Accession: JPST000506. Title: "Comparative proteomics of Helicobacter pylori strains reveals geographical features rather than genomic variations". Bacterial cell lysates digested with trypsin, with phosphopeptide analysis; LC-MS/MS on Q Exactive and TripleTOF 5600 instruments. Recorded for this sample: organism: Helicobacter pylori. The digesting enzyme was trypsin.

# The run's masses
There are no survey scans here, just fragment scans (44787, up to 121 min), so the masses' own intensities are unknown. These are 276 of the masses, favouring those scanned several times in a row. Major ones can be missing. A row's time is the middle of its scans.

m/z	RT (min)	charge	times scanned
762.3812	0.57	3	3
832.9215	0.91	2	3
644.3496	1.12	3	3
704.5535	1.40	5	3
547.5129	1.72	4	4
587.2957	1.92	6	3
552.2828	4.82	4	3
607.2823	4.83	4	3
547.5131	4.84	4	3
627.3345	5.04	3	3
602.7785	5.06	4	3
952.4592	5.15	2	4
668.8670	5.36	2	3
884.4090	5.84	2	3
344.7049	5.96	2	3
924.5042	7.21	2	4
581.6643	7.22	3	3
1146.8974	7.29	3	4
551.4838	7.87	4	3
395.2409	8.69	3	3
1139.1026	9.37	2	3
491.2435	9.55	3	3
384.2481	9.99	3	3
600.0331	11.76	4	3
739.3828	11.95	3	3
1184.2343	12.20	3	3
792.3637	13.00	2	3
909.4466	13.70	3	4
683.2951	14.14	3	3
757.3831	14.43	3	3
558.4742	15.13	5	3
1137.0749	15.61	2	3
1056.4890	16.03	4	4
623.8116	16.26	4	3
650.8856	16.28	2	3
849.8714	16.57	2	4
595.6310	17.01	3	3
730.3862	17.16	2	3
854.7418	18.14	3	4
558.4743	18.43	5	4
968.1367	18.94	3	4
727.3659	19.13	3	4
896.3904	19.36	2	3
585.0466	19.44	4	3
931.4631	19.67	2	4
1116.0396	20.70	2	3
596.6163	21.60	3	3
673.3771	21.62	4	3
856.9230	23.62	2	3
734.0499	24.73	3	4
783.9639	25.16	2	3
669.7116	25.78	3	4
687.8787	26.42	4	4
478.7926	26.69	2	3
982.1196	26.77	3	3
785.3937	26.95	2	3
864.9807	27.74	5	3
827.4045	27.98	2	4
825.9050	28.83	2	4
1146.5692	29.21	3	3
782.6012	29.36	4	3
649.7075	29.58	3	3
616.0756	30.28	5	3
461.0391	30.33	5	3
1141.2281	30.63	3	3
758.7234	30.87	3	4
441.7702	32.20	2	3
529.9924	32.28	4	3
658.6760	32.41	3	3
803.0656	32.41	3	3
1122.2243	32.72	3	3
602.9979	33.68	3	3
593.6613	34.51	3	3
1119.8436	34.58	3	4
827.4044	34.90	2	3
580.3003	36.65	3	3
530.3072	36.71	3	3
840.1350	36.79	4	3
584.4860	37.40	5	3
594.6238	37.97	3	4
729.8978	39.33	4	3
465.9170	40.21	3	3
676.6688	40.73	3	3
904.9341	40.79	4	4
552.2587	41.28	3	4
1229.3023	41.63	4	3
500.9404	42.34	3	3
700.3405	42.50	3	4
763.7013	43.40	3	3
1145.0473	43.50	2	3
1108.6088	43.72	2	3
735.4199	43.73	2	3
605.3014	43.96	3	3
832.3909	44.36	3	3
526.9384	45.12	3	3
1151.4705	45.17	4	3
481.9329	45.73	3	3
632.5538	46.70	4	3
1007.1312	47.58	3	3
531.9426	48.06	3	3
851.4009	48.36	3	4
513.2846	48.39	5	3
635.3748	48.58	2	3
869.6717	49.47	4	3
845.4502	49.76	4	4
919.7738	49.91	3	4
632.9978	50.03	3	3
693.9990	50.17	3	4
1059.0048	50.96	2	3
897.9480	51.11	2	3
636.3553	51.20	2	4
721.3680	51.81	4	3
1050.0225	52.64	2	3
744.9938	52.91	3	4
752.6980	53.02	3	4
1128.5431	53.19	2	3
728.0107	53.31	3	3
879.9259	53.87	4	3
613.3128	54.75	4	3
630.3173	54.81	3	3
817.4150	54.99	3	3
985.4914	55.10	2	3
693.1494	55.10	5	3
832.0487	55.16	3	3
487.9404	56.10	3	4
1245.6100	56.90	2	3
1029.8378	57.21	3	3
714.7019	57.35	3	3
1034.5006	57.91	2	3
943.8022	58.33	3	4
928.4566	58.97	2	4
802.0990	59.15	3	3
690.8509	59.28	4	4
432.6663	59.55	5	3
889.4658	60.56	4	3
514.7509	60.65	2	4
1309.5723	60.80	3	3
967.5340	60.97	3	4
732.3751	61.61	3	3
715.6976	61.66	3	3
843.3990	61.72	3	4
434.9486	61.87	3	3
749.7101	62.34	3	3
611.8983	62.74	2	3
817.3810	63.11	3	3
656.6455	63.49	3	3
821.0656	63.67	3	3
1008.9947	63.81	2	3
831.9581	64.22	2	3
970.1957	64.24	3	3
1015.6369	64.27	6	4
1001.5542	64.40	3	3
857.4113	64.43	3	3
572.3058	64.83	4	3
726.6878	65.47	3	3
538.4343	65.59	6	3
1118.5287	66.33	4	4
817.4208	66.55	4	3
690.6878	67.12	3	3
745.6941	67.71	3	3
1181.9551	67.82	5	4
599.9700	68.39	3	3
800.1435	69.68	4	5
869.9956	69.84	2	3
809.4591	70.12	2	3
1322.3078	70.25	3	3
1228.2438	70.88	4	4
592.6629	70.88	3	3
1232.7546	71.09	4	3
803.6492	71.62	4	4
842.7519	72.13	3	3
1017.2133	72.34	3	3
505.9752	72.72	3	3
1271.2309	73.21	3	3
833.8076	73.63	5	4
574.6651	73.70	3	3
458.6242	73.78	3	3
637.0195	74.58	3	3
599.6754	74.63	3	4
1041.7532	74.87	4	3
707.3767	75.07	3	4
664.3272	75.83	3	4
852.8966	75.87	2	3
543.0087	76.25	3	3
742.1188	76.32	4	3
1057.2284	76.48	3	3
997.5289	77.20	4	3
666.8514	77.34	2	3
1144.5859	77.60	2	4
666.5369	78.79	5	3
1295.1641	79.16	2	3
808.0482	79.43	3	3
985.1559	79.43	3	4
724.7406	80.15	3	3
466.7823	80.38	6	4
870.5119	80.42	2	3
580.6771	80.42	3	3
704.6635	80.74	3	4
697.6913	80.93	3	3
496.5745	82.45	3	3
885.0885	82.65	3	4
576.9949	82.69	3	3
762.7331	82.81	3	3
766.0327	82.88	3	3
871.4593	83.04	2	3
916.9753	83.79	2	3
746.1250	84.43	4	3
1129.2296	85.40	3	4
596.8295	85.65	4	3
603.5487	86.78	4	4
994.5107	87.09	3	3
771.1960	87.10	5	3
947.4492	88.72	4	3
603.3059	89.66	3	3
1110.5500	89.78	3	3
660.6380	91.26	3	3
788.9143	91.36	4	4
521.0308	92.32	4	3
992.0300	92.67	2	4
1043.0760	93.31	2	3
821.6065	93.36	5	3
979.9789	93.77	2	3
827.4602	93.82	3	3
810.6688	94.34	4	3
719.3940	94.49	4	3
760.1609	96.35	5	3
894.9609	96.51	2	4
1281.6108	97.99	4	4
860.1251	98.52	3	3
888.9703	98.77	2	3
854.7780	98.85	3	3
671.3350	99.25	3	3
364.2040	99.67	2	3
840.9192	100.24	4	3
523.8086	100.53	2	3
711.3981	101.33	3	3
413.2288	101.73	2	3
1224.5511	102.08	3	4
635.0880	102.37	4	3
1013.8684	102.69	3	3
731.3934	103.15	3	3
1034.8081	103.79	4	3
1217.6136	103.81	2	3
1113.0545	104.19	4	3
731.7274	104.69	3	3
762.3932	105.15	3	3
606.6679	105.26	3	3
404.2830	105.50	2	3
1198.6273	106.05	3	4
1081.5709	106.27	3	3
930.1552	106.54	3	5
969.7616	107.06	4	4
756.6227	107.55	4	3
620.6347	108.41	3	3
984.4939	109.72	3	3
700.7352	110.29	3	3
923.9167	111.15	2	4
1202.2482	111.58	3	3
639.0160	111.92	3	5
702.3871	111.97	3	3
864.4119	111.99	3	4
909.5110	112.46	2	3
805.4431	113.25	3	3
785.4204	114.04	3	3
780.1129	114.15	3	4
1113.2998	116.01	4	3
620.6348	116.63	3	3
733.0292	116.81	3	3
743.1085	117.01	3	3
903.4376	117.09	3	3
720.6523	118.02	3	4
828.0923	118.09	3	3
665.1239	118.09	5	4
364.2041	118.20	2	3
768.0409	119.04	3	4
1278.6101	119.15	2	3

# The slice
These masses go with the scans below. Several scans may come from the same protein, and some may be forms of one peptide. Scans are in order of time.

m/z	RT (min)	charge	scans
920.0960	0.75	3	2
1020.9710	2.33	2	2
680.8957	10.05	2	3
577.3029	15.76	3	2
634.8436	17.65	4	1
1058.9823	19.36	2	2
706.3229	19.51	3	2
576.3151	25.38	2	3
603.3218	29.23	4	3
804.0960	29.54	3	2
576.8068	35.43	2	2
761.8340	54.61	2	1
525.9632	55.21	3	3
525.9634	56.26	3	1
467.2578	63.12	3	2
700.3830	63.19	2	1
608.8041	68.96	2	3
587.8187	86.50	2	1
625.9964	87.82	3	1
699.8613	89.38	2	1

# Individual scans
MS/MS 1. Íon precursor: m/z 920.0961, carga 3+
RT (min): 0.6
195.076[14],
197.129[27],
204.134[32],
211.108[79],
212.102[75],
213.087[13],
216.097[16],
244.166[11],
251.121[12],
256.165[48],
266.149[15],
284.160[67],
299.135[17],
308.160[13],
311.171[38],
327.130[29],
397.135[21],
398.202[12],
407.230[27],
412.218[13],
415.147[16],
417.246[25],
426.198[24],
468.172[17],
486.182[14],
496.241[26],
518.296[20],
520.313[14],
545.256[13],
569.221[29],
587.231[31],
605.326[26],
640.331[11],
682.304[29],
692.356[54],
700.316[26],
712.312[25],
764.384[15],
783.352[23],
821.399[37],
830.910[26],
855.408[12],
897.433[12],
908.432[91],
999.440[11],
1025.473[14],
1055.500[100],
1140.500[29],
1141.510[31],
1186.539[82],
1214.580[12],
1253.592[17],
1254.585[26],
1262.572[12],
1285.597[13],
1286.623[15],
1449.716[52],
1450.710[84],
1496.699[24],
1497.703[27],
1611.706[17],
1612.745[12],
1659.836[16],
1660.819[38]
Peptide call: ETDSATINTTIDPNVMFSESSTGNVK
Certainty: very likely
Protein: Sodium:calcium antiporter (HGK51_00605, A0ABD7CBC3)
Explained peaks:
213.087	b2-H2O
311.171	internal PNV
327.130	internal DPN
415.147	b4-H2O
417.246	y4
426.198	internal DPNV
486.182	b5-H2O
518.296	y5
587.231	b6-H2O
605.326	y6
692.356	y7
821.399	y8
908.432	y9
1055.500	y10
1186.539	y11
1262.572	b12
1285.597	y12
1496.699	y14
1497.703	y14 isotope

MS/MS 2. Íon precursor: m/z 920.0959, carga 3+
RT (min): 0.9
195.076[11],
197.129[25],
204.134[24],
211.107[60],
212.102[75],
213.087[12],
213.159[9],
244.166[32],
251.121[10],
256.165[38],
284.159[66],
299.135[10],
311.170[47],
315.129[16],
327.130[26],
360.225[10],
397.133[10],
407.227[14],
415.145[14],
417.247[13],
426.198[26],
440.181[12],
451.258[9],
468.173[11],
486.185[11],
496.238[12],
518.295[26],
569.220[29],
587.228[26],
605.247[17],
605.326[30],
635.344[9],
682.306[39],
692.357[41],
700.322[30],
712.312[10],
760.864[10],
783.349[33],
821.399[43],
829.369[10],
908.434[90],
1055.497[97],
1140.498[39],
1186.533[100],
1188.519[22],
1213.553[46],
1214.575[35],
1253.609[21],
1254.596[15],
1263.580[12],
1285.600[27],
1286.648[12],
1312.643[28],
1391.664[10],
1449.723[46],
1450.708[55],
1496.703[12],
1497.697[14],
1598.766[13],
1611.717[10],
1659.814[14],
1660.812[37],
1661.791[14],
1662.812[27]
Same precursor as scan 1 and at about the same time. Shared peaks include that scan's y6, y7, y8, y9, y10, y11, y12 and y14.
Peptide call: ETDSATINTTIDPNVMFSESSTGNVK
Certainty: near certain
Protein: Sodium:calcium antiporter (HGK51_00605, A0ABD7CBC3)
Explained peaks:
213.087	b2-H2O
311.170	internal PNV
327.130	internal DPN
360.225	y3
415.145	b4-H2O
417.247	y4
426.198	internal DPNV
486.185	b5-H2O
518.295	y5
587.228	b6-H2O
605.247	b6
605.326	y6
692.357	y7
700.322	y13++
821.399	y8
908.434	y9
1055.497	y10
1186.533	y11
1285.600	y12
1496.703	y14
1497.697	y14 isotope
1611.717	y15

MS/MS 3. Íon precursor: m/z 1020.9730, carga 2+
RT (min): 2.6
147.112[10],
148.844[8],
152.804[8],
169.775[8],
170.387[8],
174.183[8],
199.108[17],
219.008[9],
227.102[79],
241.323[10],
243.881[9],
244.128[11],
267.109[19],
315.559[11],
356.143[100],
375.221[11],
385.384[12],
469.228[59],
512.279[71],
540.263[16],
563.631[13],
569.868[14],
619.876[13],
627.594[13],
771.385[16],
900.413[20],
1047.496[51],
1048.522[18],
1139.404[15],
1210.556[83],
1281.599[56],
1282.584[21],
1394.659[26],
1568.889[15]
Peptide call: AGYPEELAYFEC(cam)VHEVK
Certainty: near certain
Protein: Ketol-acid reductoisomerase (NADP(+)) (ilvC, O25097)
Explained peaks:
147.112	y1
199.108	internal PE-CO
227.102	internal PE
267.109	internal HE
356.143	internal PEE
375.221	y3
469.228	internal PEEL
512.279	y4
540.263	internal PEELA
771.385	y6
900.413	y7
1047.496	y8
1210.556	y9
1281.599	y10
1394.659	y11

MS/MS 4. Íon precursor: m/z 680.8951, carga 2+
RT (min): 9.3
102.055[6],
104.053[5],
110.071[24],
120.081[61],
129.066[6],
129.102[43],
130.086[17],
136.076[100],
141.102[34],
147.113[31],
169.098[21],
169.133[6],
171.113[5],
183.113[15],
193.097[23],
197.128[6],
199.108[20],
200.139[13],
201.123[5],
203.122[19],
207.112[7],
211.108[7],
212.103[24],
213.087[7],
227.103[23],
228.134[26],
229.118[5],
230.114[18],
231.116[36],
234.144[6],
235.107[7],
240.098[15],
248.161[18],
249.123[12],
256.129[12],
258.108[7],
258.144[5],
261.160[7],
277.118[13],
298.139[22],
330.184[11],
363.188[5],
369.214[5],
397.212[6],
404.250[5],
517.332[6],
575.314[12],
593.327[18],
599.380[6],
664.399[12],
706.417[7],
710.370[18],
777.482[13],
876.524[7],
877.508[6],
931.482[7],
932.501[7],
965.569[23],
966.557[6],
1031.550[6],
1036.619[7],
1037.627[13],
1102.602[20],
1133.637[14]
Peptide call: LNPASTLFIVASK
Certainty: toss-up
Other possibilities: INPASTLFIVASK - toss-up
Protein: Glucose-6-phosphate isomerase (pgi, O25781)
Explained peaks (best match):
120.081	imm. F
129.102	y1-H2O
130.086	y1-NH3
147.113	y1
200.139	a2
211.108	b2-NH3
228.134	b2
234.144	y2
256.129	internal PAS
258.144	internal VAS
404.250	y4
517.332	y5
664.399	y6
777.482	y7
965.569	y9
1036.619	y10
1133.637	y11

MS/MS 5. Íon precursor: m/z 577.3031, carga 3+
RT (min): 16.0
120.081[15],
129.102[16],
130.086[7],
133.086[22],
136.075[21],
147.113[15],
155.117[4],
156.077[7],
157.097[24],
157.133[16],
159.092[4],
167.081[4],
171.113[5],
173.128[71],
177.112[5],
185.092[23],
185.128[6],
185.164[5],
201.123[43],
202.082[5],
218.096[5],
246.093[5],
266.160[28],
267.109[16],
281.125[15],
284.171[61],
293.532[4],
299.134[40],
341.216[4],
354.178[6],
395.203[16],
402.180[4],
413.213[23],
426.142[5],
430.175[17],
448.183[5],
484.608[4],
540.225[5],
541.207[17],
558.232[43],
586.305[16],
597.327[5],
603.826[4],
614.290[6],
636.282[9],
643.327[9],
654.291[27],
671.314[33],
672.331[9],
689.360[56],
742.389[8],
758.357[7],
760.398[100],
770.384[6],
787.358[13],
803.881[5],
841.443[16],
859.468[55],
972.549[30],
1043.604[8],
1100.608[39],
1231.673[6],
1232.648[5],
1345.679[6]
Peptide call: ISPSNMGALVALYEHK
Certainty: near certain
Protein: a variant or close relative of Glucose-6-phosphate isomerase (pgi, O25781)
Explained peaks:
129.102	y1-H2O
130.086	y1-NH3
136.075	imm. Y
147.113	y1
157.097	internal SP-CO
157.133	internal AL-CO
167.081	internal SP-H2O
171.113	internal VA
173.128	a2
185.092	internal SP
185.128	internal AL
201.123	b2
202.082	internal SN
266.160	y2-H2O
267.109	internal EH
281.125	internal PSN-H2O
284.171	y2
299.134	internal PSN
341.216	internal GALV
395.203	y3-H2O
413.213	y3
430.175	internal PSNM
558.232	internal PSNMGA
672.331	y5-NH3
689.360	y5
742.389	y6-H2O
758.357	b8
760.398	y6
859.468	y7
972.549	y8
1100.608	y10
1345.679	y12

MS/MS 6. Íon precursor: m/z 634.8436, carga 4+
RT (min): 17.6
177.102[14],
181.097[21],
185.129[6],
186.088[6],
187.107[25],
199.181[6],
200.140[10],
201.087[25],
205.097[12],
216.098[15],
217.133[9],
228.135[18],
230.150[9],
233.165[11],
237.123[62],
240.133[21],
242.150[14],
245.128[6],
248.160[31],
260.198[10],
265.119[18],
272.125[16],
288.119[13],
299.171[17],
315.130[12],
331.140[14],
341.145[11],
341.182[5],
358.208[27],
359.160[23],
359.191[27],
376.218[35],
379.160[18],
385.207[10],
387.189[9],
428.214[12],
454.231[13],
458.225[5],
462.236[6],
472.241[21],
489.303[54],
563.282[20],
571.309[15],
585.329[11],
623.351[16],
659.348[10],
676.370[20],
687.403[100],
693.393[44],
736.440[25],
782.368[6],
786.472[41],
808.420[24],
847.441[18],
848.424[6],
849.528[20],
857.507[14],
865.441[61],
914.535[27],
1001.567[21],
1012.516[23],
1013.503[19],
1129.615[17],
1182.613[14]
Peptide call: VYIIGFLDENHYKRFHFPLK
Certainty: toss-up
Protein: DNA (cytosine-5-)-methyltransferase (EC518_05215, A0A438XPC5), if the peptide is right
Explained peaks:
245.128	b2-H2O
260.198	y2
358.208	b3-H2O
376.218	b3
489.303	b4
693.393	b6
808.420	y12++
Further peaks fit a co-eluting peptide: TYNIAIVGASGAVGQELIK (3+), giving b3 379.160, b5 563.282, y6 687.403, y7 786.472, y8 857.507, y12 1129.615

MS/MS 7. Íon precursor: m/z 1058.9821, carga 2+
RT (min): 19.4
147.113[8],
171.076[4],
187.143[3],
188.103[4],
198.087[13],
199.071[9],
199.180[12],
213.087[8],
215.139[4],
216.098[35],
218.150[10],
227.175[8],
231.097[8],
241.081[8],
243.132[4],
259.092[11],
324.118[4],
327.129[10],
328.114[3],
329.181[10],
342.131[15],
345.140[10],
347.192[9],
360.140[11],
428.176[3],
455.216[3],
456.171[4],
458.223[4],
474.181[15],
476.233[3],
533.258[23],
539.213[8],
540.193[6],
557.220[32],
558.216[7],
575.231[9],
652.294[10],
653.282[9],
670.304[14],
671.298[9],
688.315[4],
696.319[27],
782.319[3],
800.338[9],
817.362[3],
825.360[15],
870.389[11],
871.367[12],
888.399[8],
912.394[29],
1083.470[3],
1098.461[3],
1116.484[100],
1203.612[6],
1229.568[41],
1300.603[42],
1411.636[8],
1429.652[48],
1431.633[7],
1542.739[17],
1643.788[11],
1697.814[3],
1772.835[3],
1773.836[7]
Peptide call: NTEETIEALGFSEYGEEAK
Certainty: near certain
Protein: Uncharacterized protein (A0A0D3RKV4)
Explained peaks:
147.113	y1
187.143	internal TI-CO
188.103	a2
198.087	b2-H2O
199.071	b2-NH3
213.087	internal TE-H2O
215.139	internal TI
216.098	b2
218.150	y2
231.097	internal TE
241.081	internal EE-H2O
243.132	internal IE
259.092	internal EE
327.129	b3-H2O
328.114	b3-NH3
329.181	y3-H2O
342.131	internal TEE-H2O
345.140	b3
347.192	y3
360.140	internal TEE
456.171	b4-H2O
458.223	y4-H2O
474.181	b4
476.233	y4
533.258	y5
557.220	b5-H2O
575.231	b5
670.304	b6-H2O
671.298	b6-NH3
688.315	b6
696.319	y6
800.338	b7-NH3
817.362	b7
825.360	y7
870.389	b8-H2O
871.367	b8-NH3
888.399	b8
912.394	y8
1098.461	y10-H2O
1116.484	y10
1229.568	y11
1300.603	y12
1411.636	y13-H2O
1429.652	y13
1542.739	y14
1643.788	y15
1772.835	y16
1773.836	y16 isotope

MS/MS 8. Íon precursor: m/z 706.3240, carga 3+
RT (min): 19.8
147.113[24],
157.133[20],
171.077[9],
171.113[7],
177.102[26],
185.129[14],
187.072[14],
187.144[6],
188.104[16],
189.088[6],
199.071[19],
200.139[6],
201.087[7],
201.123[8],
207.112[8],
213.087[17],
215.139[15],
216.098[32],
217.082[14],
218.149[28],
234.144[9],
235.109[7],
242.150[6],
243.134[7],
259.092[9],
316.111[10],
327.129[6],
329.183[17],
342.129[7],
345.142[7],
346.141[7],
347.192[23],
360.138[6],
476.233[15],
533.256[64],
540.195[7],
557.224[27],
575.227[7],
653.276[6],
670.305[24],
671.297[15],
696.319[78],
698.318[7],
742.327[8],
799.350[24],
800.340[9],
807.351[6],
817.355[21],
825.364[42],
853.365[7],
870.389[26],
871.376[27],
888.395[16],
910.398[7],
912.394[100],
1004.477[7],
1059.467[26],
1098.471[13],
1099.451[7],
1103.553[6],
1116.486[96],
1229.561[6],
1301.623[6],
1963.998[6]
Same neutral mass as scan 7, in a different charge state and at about the same time. Recurring here: scan 7's y3, y4, y5, y6, y7, y8, y10 and y11.
Peptide call: NTEETIEALGFSEYGEEAK
Certainty: near certain
Protein: Uncharacterized protein (A0A0D3RKV4)
Explained peaks:
147.113	y1
157.133	internal AL-CO
171.113	internal LG
185.129	internal AL
187.072	internal GE
187.144	internal TI-CO
188.104	a2
189.088	internal SE-CO
199.071	b2-NH3
200.139	y2-H2O
201.087	internal EA
201.123	y2-NH3
207.112	internal FS-CO
215.139	internal TI
216.098	b2
217.082	internal SE
218.149	y2
235.109	internal FS
242.150	internal ALG
243.134	internal IE
259.092	internal EE
327.129	b3-H2O
329.183	y3-H2O
342.129	internal TEE-H2O
345.142	b3
347.192	y3
360.138	internal TEE
476.233	y4
533.256	y5
557.224	b5-H2O
575.227	b5
670.305	b6-H2O
696.319	y6
799.350	b7-H2O
800.340	b7-NH3
807.351	y7-H2O
817.355	b7
825.364	y7
870.389	b8-H2O
871.376	b8-NH3
888.395	b8
912.394	y8
1059.467	y9
1098.471	y10-H2O
1099.451	y10-NH3
1116.486	y10
1229.561	y11

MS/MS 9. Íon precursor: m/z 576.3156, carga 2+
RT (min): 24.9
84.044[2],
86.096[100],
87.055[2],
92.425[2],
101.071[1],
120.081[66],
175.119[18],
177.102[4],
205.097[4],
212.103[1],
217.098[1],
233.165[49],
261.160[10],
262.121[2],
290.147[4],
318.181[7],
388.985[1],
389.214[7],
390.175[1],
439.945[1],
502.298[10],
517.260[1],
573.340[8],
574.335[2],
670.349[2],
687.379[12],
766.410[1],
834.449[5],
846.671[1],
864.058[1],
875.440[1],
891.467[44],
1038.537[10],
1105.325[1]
Peptide call: IFGFNALVDR
Certainty: near certain
Protein: Urease subunit alpha (ureA, P14916)
Explained peaks:
86.096	imm. L/I
87.055	imm. N
120.081	imm. F
175.119	y1
177.102	internal FG-CO
205.097	internal FG
233.165	a2
261.160	b2
262.121	internal FN
290.147	y2
318.181	b3
389.214	y3
390.175	internal GFNA
502.298	y4
573.340	y5
670.349	y6-NH3
687.379	y6
834.449	y7
891.467	y8
1038.537	y9

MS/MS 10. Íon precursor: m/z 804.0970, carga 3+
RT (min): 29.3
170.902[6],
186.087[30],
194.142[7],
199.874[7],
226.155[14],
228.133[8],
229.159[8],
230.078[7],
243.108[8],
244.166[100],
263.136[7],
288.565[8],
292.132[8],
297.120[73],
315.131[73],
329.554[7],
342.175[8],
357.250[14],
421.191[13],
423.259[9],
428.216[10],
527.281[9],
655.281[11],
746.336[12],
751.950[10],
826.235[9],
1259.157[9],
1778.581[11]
Peptide call: EGQIVGFAHGFSVHFNQVVLPK
Certainty: long shot
Other possibilities: EGQIVGFAHGFSVHFNQVVIPK - long shot
Protein: Ketol-acid reductoisomerase (NADP(+)) (ilvC, O25097), if the peptide is right
Explained peaks (best match):
186.087	internal GQ
226.155	y2-H2O
228.133	internal QV
243.108	internal NQ
244.166	y2
292.132	internal GFS
297.120	b3-H2O
315.131	b3
357.250	y3
428.216	b4
527.281	b5

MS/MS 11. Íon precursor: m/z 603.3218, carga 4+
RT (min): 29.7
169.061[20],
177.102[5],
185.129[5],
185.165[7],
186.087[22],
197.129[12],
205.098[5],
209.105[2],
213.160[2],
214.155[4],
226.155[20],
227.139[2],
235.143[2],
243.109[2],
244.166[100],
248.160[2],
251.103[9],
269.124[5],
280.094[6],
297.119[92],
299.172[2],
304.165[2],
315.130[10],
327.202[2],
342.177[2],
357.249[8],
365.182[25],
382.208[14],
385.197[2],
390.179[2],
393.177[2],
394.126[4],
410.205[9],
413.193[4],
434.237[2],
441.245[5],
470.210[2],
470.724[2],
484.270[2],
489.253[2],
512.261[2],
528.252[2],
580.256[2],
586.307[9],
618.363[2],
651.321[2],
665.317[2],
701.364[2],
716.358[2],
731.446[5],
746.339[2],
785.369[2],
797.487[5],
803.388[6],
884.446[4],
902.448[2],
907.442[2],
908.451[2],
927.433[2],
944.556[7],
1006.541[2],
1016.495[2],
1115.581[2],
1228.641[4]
Peptide call: EGQIVGFAHGFSVHFNQVVLPK
Certainty: long shot
Other possibilities: EGQIVGFAHGFSVHFNQVVIPK - long shot
Protein: Ketol-acid reductoisomerase (NADP(+)) (ilvC, O25097), if the peptide is right
Explained peaks (best match):
169.061	b2-H2O
177.102	internal GF-CO
185.165	internal IV-CO
186.087	internal GQ
205.098	internal GF
209.105	internal AH
213.160	internal IV
226.155	y2-H2O
227.139	y2-NH3
243.109	internal NQ
244.166	y2
297.119	b3-H2O
299.172	internal GQI
304.165	internal VGF
315.130	b3
327.202	internal QVV
342.177	internal NQV
357.249	y3
390.179	internal FNQ
410.205	b4-H2O
413.193	internal GFAH
441.245	internal NQVV
797.487	y7
944.556	y8

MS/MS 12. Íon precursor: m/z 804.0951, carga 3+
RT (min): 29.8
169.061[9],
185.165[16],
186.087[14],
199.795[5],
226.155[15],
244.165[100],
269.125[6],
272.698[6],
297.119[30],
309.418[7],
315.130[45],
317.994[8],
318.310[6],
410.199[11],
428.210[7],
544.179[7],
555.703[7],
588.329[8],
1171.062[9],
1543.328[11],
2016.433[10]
Peptide call: EGQIVGFAHGFSVHFNQVVLPK
Certainty: long shot
Other possibilities: EGQIVGFAHGFSVHFNQVVIPK - long shot
Protein: Ketol-acid reductoisomerase (NADP(+)) (ilvC, O25097), if the peptide is right
Explained peaks (best match):
169.061	b2-H2O
186.087	internal GQ
226.155	y2-H2O
244.165	y2
297.119	b3-H2O
315.130	b3
410.199	b4-H2O
428.210	b4

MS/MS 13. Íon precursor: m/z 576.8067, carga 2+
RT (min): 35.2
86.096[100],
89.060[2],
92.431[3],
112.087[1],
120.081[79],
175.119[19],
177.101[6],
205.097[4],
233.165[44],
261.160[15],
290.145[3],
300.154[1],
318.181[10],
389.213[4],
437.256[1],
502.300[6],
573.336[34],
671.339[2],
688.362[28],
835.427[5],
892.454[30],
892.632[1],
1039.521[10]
Against scan 9, the neutral mass is about 0.98 Da heavier. Recurring here: scan 9's b2, b3, y1, y2, y3, y4 and y5. Shifted by that mass: scan 9's y6 to 688.362, y7 to 835.427, y8 to 892.454, y9 to 1039.521.
Peptide call: IFGFN(deam)ALVDR
Certainty: near certain
Protein: Urease subunit alpha (ureA, P14916)
Explained peaks:
86.096	imm. L/I
112.087	imm. R-NH3
120.081	imm. F
175.119	y1
177.101	internal FG-CO
205.097	internal FG
233.165	a2
261.160	b2
290.145	y2
300.154	internal N(deam)AL
318.181	b3
389.213	y3
502.300	y4
573.336	y5
671.339	y6-NH3
688.362	y6
835.427	y7
892.454	y8
1039.521	y9

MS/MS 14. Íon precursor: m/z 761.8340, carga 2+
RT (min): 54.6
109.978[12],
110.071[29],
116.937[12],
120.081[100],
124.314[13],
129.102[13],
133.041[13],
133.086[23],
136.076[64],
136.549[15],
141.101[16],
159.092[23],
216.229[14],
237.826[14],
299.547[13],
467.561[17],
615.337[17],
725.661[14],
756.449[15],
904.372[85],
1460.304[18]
Peptide call: unknown

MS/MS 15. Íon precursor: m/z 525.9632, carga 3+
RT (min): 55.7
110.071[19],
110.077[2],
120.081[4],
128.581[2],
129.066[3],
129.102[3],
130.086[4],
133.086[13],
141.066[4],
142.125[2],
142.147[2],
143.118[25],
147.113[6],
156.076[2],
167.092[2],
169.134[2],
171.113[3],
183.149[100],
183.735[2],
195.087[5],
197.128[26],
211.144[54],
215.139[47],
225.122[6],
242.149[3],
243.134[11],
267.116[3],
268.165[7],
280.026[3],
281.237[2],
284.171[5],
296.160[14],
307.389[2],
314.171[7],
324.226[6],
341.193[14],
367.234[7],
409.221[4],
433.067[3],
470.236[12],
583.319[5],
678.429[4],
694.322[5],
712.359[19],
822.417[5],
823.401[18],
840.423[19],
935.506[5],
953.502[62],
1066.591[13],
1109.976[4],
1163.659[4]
Peptide call: ELAVPILQELEGHK
Certainty: near certain
Protein: Glucose-6-phosphate isomerase (pgi, O25781)
Explained peaks:
110.071	imm. H
129.102	y1-H2O
130.086	y1-NH3
143.118	internal AV-CO
147.113	y1
167.092	internal GH-CO
169.134	internal VP-CO
171.113	internal AV
183.149	internal PI-CO
195.087	internal GH
197.128	internal VP
211.144	internal PI
215.139	a2
225.122	b2-H2O
242.149	internal LQ
243.134	b2
268.165	internal AVP
284.171	y2
296.160	b3-H2O
314.171	b3
324.226	internal PIL
341.193	y3
470.236	y4
583.319	y5
712.359	y6
822.417	y7-H2O
823.401	y7-NH3
840.423	y7
953.502	y8
1066.591	y9

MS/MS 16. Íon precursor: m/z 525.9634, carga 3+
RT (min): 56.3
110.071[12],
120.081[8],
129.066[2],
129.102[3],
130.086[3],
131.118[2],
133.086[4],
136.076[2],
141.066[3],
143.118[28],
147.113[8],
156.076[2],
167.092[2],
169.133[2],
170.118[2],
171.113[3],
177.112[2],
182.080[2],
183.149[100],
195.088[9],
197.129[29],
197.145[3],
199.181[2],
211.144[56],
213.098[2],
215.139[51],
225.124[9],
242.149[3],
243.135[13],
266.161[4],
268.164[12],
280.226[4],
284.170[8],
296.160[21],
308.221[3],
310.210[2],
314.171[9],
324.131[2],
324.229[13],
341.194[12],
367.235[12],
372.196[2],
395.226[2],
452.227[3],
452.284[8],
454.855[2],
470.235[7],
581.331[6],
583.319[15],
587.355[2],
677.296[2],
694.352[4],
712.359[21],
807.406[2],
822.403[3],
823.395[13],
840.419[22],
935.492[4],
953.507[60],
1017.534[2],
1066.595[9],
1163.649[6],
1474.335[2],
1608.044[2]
Same precursor as scan 15. Recurring here: that scan's y2, y3, y4, y5, y6, y7, y8 and y9.
Peptide call: ELAVPILQELEGHK
Certainty: near certain
Protein: Glucose-6-phosphate isomerase (pgi, O25781)
Explained peaks:
110.071	imm. H
129.102	y1-H2O
130.086	y1-NH3
143.118	internal AV-CO
147.113	y1
167.092	internal GH-CO
169.133	internal VP-CO
171.113	internal AV
183.149	internal PI-CO
195.088	internal GH
197.129	internal VP
211.144	internal PI
215.139	a2
225.124	b2-H2O
242.149	internal LQ
243.135	b2
266.161	y2-H2O
268.164	internal AVP
284.170	y2
296.160	b3-H2O
310.210	internal VPI
314.171	b3
324.131	internal EGH
324.229	internal PIL
341.194	y3
395.226	b4-H2O
452.227	y4-H2O
452.284	internal PILQ
470.235	y4
581.331	internal PILQE
583.319	y5
694.352	y6-H2O
712.359	y6
822.403	y7-H2O
823.395	y7-NH3
840.419	y7
935.492	y8-H2O
953.507	y8
1066.595	y9
1163.649	y10

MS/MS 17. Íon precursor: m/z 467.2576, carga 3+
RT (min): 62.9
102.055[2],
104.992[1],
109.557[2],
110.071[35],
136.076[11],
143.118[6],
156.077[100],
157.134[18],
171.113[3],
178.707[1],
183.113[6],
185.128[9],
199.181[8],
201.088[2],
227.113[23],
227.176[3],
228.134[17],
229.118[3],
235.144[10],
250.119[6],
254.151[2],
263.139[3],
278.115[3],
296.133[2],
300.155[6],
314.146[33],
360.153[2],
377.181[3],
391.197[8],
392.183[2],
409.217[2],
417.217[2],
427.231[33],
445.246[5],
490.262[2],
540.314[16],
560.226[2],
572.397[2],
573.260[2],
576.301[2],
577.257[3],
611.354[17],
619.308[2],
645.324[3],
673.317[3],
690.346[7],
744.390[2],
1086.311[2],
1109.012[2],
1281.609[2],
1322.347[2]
Peptide call: LNYVEAVALISAH
Certainty: near certain
Protein: Urease subunit alpha (ureA, P14916)
Explained peaks:
102.055	imm. E
110.071	imm. H
136.076	imm. Y
143.118	internal AV-CO
156.077	y1
157.134	internal AL-CO
171.113	internal AV
185.128	internal AL
199.181	internal LI-CO
201.088	internal EA
227.113	y2
227.176	internal LI
228.134	b2
229.118	internal VE
235.144	internal YV-CO
250.119	internal NY-CO
263.139	internal YV
278.115	internal NY
296.133	y3-H2O
300.155	internal VEA
314.146	y3
377.181	internal NYV
391.197	b3
392.183	internal YVE
409.217	y4-H2O
427.231	y4
490.262	b4
540.314	y5
611.354	y6
619.308	b5
673.317	b6-NH3
690.346	b6

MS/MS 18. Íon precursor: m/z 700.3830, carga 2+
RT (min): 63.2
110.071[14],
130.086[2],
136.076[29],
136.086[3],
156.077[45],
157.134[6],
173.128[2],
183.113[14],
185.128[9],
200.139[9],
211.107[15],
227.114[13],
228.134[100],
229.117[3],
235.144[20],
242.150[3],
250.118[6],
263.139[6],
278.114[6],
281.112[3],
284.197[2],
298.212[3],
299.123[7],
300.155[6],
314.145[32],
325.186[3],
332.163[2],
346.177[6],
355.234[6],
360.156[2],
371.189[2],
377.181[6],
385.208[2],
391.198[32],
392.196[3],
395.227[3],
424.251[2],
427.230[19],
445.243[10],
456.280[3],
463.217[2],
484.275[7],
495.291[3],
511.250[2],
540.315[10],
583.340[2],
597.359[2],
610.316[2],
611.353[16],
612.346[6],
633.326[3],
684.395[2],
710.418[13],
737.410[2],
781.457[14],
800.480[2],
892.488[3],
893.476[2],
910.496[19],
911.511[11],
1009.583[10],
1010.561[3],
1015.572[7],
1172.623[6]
Same neutral mass as scan 17, in a different charge state and at about the same time. Shared peaks include scan 17's b2, b3, y1, y2, y3, y4, y5 and y6.
Peptide call: LNYVEAVALISAH
Certainty: near certain
Protein: Urease subunit alpha (ureA, P14916)
Explained peaks:
110.071	imm. H
136.076	imm. Y
156.077	y1
157.134	internal AL-CO
185.128	internal AL
200.139	a2
211.107	b2-NH3
227.114	y2
228.134	b2
229.117	internal VE
235.144	internal YV-CO
242.150	internal AVA
250.118	internal NY-CO
263.139	internal YV
278.114	internal NY
284.197	internal VAL
298.212	internal ALI
300.155	internal VEA
314.145	y3
355.234	internal AVAL
371.189	internal EAVA
377.181	internal NYV
391.198	b3
427.230	y4
463.217	internal YVEA
540.315	y5
611.353	y6
710.418	y7
781.457	y8
892.488	y9-H2O
910.496	y9
1172.623	y11

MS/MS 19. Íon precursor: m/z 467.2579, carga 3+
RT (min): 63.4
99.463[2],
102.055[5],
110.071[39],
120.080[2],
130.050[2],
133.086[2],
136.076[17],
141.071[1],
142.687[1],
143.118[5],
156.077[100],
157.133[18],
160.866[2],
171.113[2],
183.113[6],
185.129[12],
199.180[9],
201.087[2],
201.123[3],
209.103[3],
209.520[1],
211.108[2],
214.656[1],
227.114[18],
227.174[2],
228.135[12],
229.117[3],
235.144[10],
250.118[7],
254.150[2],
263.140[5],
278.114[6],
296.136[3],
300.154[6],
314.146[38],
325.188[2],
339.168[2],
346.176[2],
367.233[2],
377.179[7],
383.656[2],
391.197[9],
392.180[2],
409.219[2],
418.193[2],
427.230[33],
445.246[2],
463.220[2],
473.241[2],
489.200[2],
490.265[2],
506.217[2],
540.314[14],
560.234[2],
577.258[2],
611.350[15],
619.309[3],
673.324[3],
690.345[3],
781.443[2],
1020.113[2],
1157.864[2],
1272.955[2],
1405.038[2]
Same neutral mass as scan 18, in a different charge state and at about the same time. Shared peaks include scan 18's b2, b3, y1, y2, y3, y4, y5 and y6.
Peptide call: LNYVEAVALISAH
Certainty: near certain
Protein: Urease subunit alpha (ureA, P14916)
Explained peaks:
102.055	imm. E
110.071	imm. H
136.076	imm. Y
143.118	internal AV-CO
156.077	y1
157.133	internal AL-CO
171.113	internal AV
183.113	internal IS-H2O
185.129	internal AL
199.180	internal LI-CO
201.087	internal EA
201.123	internal IS
209.103	y2-H2O
211.108	b2-NH3
227.114	y2
227.174	internal LI
228.135	b2
229.117	internal VE
235.144	internal YV-CO
250.118	internal NY-CO
263.140	internal YV
278.114	internal NY
296.136	y3-H2O
300.154	internal VEA
314.146	y3
377.179	internal NYV
391.197	b3
392.180	internal YVE
409.219	y4-H2O
427.230	y4
463.220	internal YVEA
473.241	b4-NH3
490.265	b4
540.314	y5
611.350	y6
619.309	b5
673.324	b6-NH3
690.345	b6

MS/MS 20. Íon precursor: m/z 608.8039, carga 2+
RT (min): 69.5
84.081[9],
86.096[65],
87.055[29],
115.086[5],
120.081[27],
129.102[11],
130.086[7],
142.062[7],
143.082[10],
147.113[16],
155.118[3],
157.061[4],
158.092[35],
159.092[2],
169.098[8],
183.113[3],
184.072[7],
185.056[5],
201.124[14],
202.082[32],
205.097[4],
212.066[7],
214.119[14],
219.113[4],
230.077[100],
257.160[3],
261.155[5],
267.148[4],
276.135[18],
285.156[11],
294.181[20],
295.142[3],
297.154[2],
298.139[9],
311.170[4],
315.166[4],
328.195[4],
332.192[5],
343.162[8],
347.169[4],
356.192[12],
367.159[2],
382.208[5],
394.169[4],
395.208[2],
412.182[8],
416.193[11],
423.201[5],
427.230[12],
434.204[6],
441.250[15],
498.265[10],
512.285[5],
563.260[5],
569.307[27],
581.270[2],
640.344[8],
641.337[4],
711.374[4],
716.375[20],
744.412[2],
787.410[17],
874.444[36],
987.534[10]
Peptide call: (cam)-GDLSAFGAFFK
Certainty: toss-up
Other possibilities: GD(cam)LSAFGAFFK - long shot
Protein: Sodium:calcium antiporter (HGK51_00605, A0ABD7CBC3), if the peptide is right
Explained peaks (best match):
84.081	imm. K-NH3
86.096	imm. L/I
87.055	a1
120.081	imm. F
129.102	y1-H2O
130.086	y1-NH3
147.113	y1
183.113	internal LS-H2O
201.124	internal LS
202.082	a2
205.097	internal FG
212.066	b2-H2O
219.113	internal AF
230.077	b2
267.148	internal FF-CO
276.135	internal AFG
285.156	y5++
294.181	y2
295.142	internal FF
315.166	a3
343.162	b3
347.169	internal AFGA
412.182	b4-H2O
423.201	internal FGAF
441.250	y3
512.285	y4
569.307	y5
716.375	y6
787.410	y7
874.444	y8
987.534	y9

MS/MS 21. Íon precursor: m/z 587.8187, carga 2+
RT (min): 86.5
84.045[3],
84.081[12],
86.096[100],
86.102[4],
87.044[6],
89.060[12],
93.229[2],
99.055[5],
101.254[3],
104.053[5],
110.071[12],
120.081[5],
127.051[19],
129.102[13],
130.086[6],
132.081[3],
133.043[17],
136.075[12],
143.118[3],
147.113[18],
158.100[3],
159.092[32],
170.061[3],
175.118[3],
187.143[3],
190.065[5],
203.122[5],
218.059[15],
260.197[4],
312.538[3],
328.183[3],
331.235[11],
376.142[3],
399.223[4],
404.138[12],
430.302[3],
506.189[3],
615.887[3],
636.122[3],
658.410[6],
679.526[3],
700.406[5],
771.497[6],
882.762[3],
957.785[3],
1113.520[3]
Peptide call: C(cam)GWLDLVALK
Certainty: near certain
Protein: Adenylosuccinate synthetase (purA, P56137)
Explained peaks:
84.081	imm. K-NH3
86.096	imm. L/I
129.102	y1-H2O
130.086	y1-NH3
133.043	a1
147.113	y1
159.092	imm. W
190.065	a2
218.059	b2
260.197	y2
331.235	y3
376.142	a3
399.223	internal DLVA
404.138	b3
430.302	y4
658.410	y6
771.497	y7

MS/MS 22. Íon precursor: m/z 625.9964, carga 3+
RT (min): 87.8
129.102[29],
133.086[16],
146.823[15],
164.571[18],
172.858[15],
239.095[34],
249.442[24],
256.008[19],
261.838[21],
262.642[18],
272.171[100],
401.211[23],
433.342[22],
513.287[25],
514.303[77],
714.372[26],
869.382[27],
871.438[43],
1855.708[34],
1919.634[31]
Peptide call: LTTQIAETFDEIIEPR
Certainty: very likely
Protein: GTP cyclohydrolase 1 (folE, A0AB37UZM5)
Explained peaks:
272.171	y2
401.211	y3
514.303	y4
871.438	y7

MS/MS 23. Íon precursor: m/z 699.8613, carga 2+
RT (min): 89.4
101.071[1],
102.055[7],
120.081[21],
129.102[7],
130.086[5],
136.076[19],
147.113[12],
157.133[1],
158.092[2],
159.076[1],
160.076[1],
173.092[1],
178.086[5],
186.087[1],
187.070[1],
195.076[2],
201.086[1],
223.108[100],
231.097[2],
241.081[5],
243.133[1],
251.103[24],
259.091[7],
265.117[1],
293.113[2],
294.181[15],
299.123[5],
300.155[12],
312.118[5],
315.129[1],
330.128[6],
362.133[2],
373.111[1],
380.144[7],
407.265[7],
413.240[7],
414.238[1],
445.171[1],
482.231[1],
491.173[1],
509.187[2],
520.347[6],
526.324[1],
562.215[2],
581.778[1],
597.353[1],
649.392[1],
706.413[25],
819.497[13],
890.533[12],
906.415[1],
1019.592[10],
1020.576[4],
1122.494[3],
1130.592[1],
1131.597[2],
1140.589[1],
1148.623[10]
Peptide call: SYEEALGELLFK
Certainty: near certain
Protein: Glucose-6-phosphate isomerase (pgi, O25781)
Explained peaks:
102.055	imm. E
120.081	imm. F
129.102	y1-H2O
130.086	y1-NH3
136.076	imm. Y
147.113	y1
159.076	internal GE-CO
173.092	internal EA-CO
187.070	internal GE
201.086	internal EA
223.108	a2
231.097	internal EE-CO
241.081	internal EE-H2O
243.133	internal EL
251.103	b2
259.091	internal EE
265.117	internal YE-CO
293.113	internal YE
294.181	y2
300.155	internal LGE
312.118	internal EEA-H2O
330.128	internal EEA
362.133	b3-H2O
380.144	b3
407.265	y3
413.240	internal LGEL
491.173	b4-H2O
509.187	b4
520.347	y4
562.215	b5-H2O
649.392	y5
706.413	y6
819.497	y7
890.533	y8
1131.597	y10-NH3
1148.623	y10

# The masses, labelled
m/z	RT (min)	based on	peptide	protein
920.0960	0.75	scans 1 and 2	ETDSATINTTIDPNVMFSESSTGNVK	Sodium:calcium antiporter (A0ABD7CBC3)
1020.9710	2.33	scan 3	AGYPEELAYFEC(cam)VHEVK	ilvC
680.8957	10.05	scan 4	LNPASTLFIVASK (I or L uncertain)	pgi
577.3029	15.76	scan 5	ISPSNMGALVALYEHK	a variant or close relative of pgi
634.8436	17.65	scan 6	VYIIGFLDENHYKRFHFPLK (only a guess)	DNA (cytosine-5-)-methyltransferase (A0A438XPC5), if the peptide is right
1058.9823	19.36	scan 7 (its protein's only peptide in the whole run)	NTEETIEALGFSEYGEEAK	Uncharacterized protein (A0A0D3RKV4) (rests on one peptide)
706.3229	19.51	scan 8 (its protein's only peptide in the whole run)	NTEETIEALGFSEYGEEAK	Uncharacterized protein (A0A0D3RKV4) (rests on one peptide)
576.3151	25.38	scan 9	IFGFNALVDR	ureA
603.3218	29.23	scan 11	EGQIVGFAHGFSVHFNQVVLPK (only a guess)	ilvC, if the peptide is right
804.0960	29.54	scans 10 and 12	EGQIVGFAHGFSVHFNQVVLPK (only a guess)	ilvC, if the peptide is right
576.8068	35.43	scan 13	IFGFN(deam)ALVDR	ureA
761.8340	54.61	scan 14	not assigned	-
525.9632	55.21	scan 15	ELAVPILQELEGHK	pgi
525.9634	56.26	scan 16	ELAVPILQELEGHK	pgi
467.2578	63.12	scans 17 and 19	LNYVEAVALISAH	ureA
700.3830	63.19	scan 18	LNYVEAVALISAH	ureA
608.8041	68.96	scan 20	(cam)-GDLSAFGAFFK (uncertain)	Sodium:calcium antiporter (A0ABD7CBC3), if the peptide is right
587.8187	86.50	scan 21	C(cam)GWLDLVALK	purA
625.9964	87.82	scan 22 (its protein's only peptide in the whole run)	LTTQIAETFDEIIEPR	folE (rests on one peptide)
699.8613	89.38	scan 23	SYEEALGELLFK	pgi

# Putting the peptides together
- Scans 4, 5, 15, 16 and 23: 4 peptides of Glucose-6-phosphate isomerase (pgi, O25781) or of its close relatives.
- Scans 9, 13, 17, 18 and 19: 2 peptides of Urease subunit alpha (ureA, P14916). These scans cover residues 30-42 and 195-204 of its 238 residues.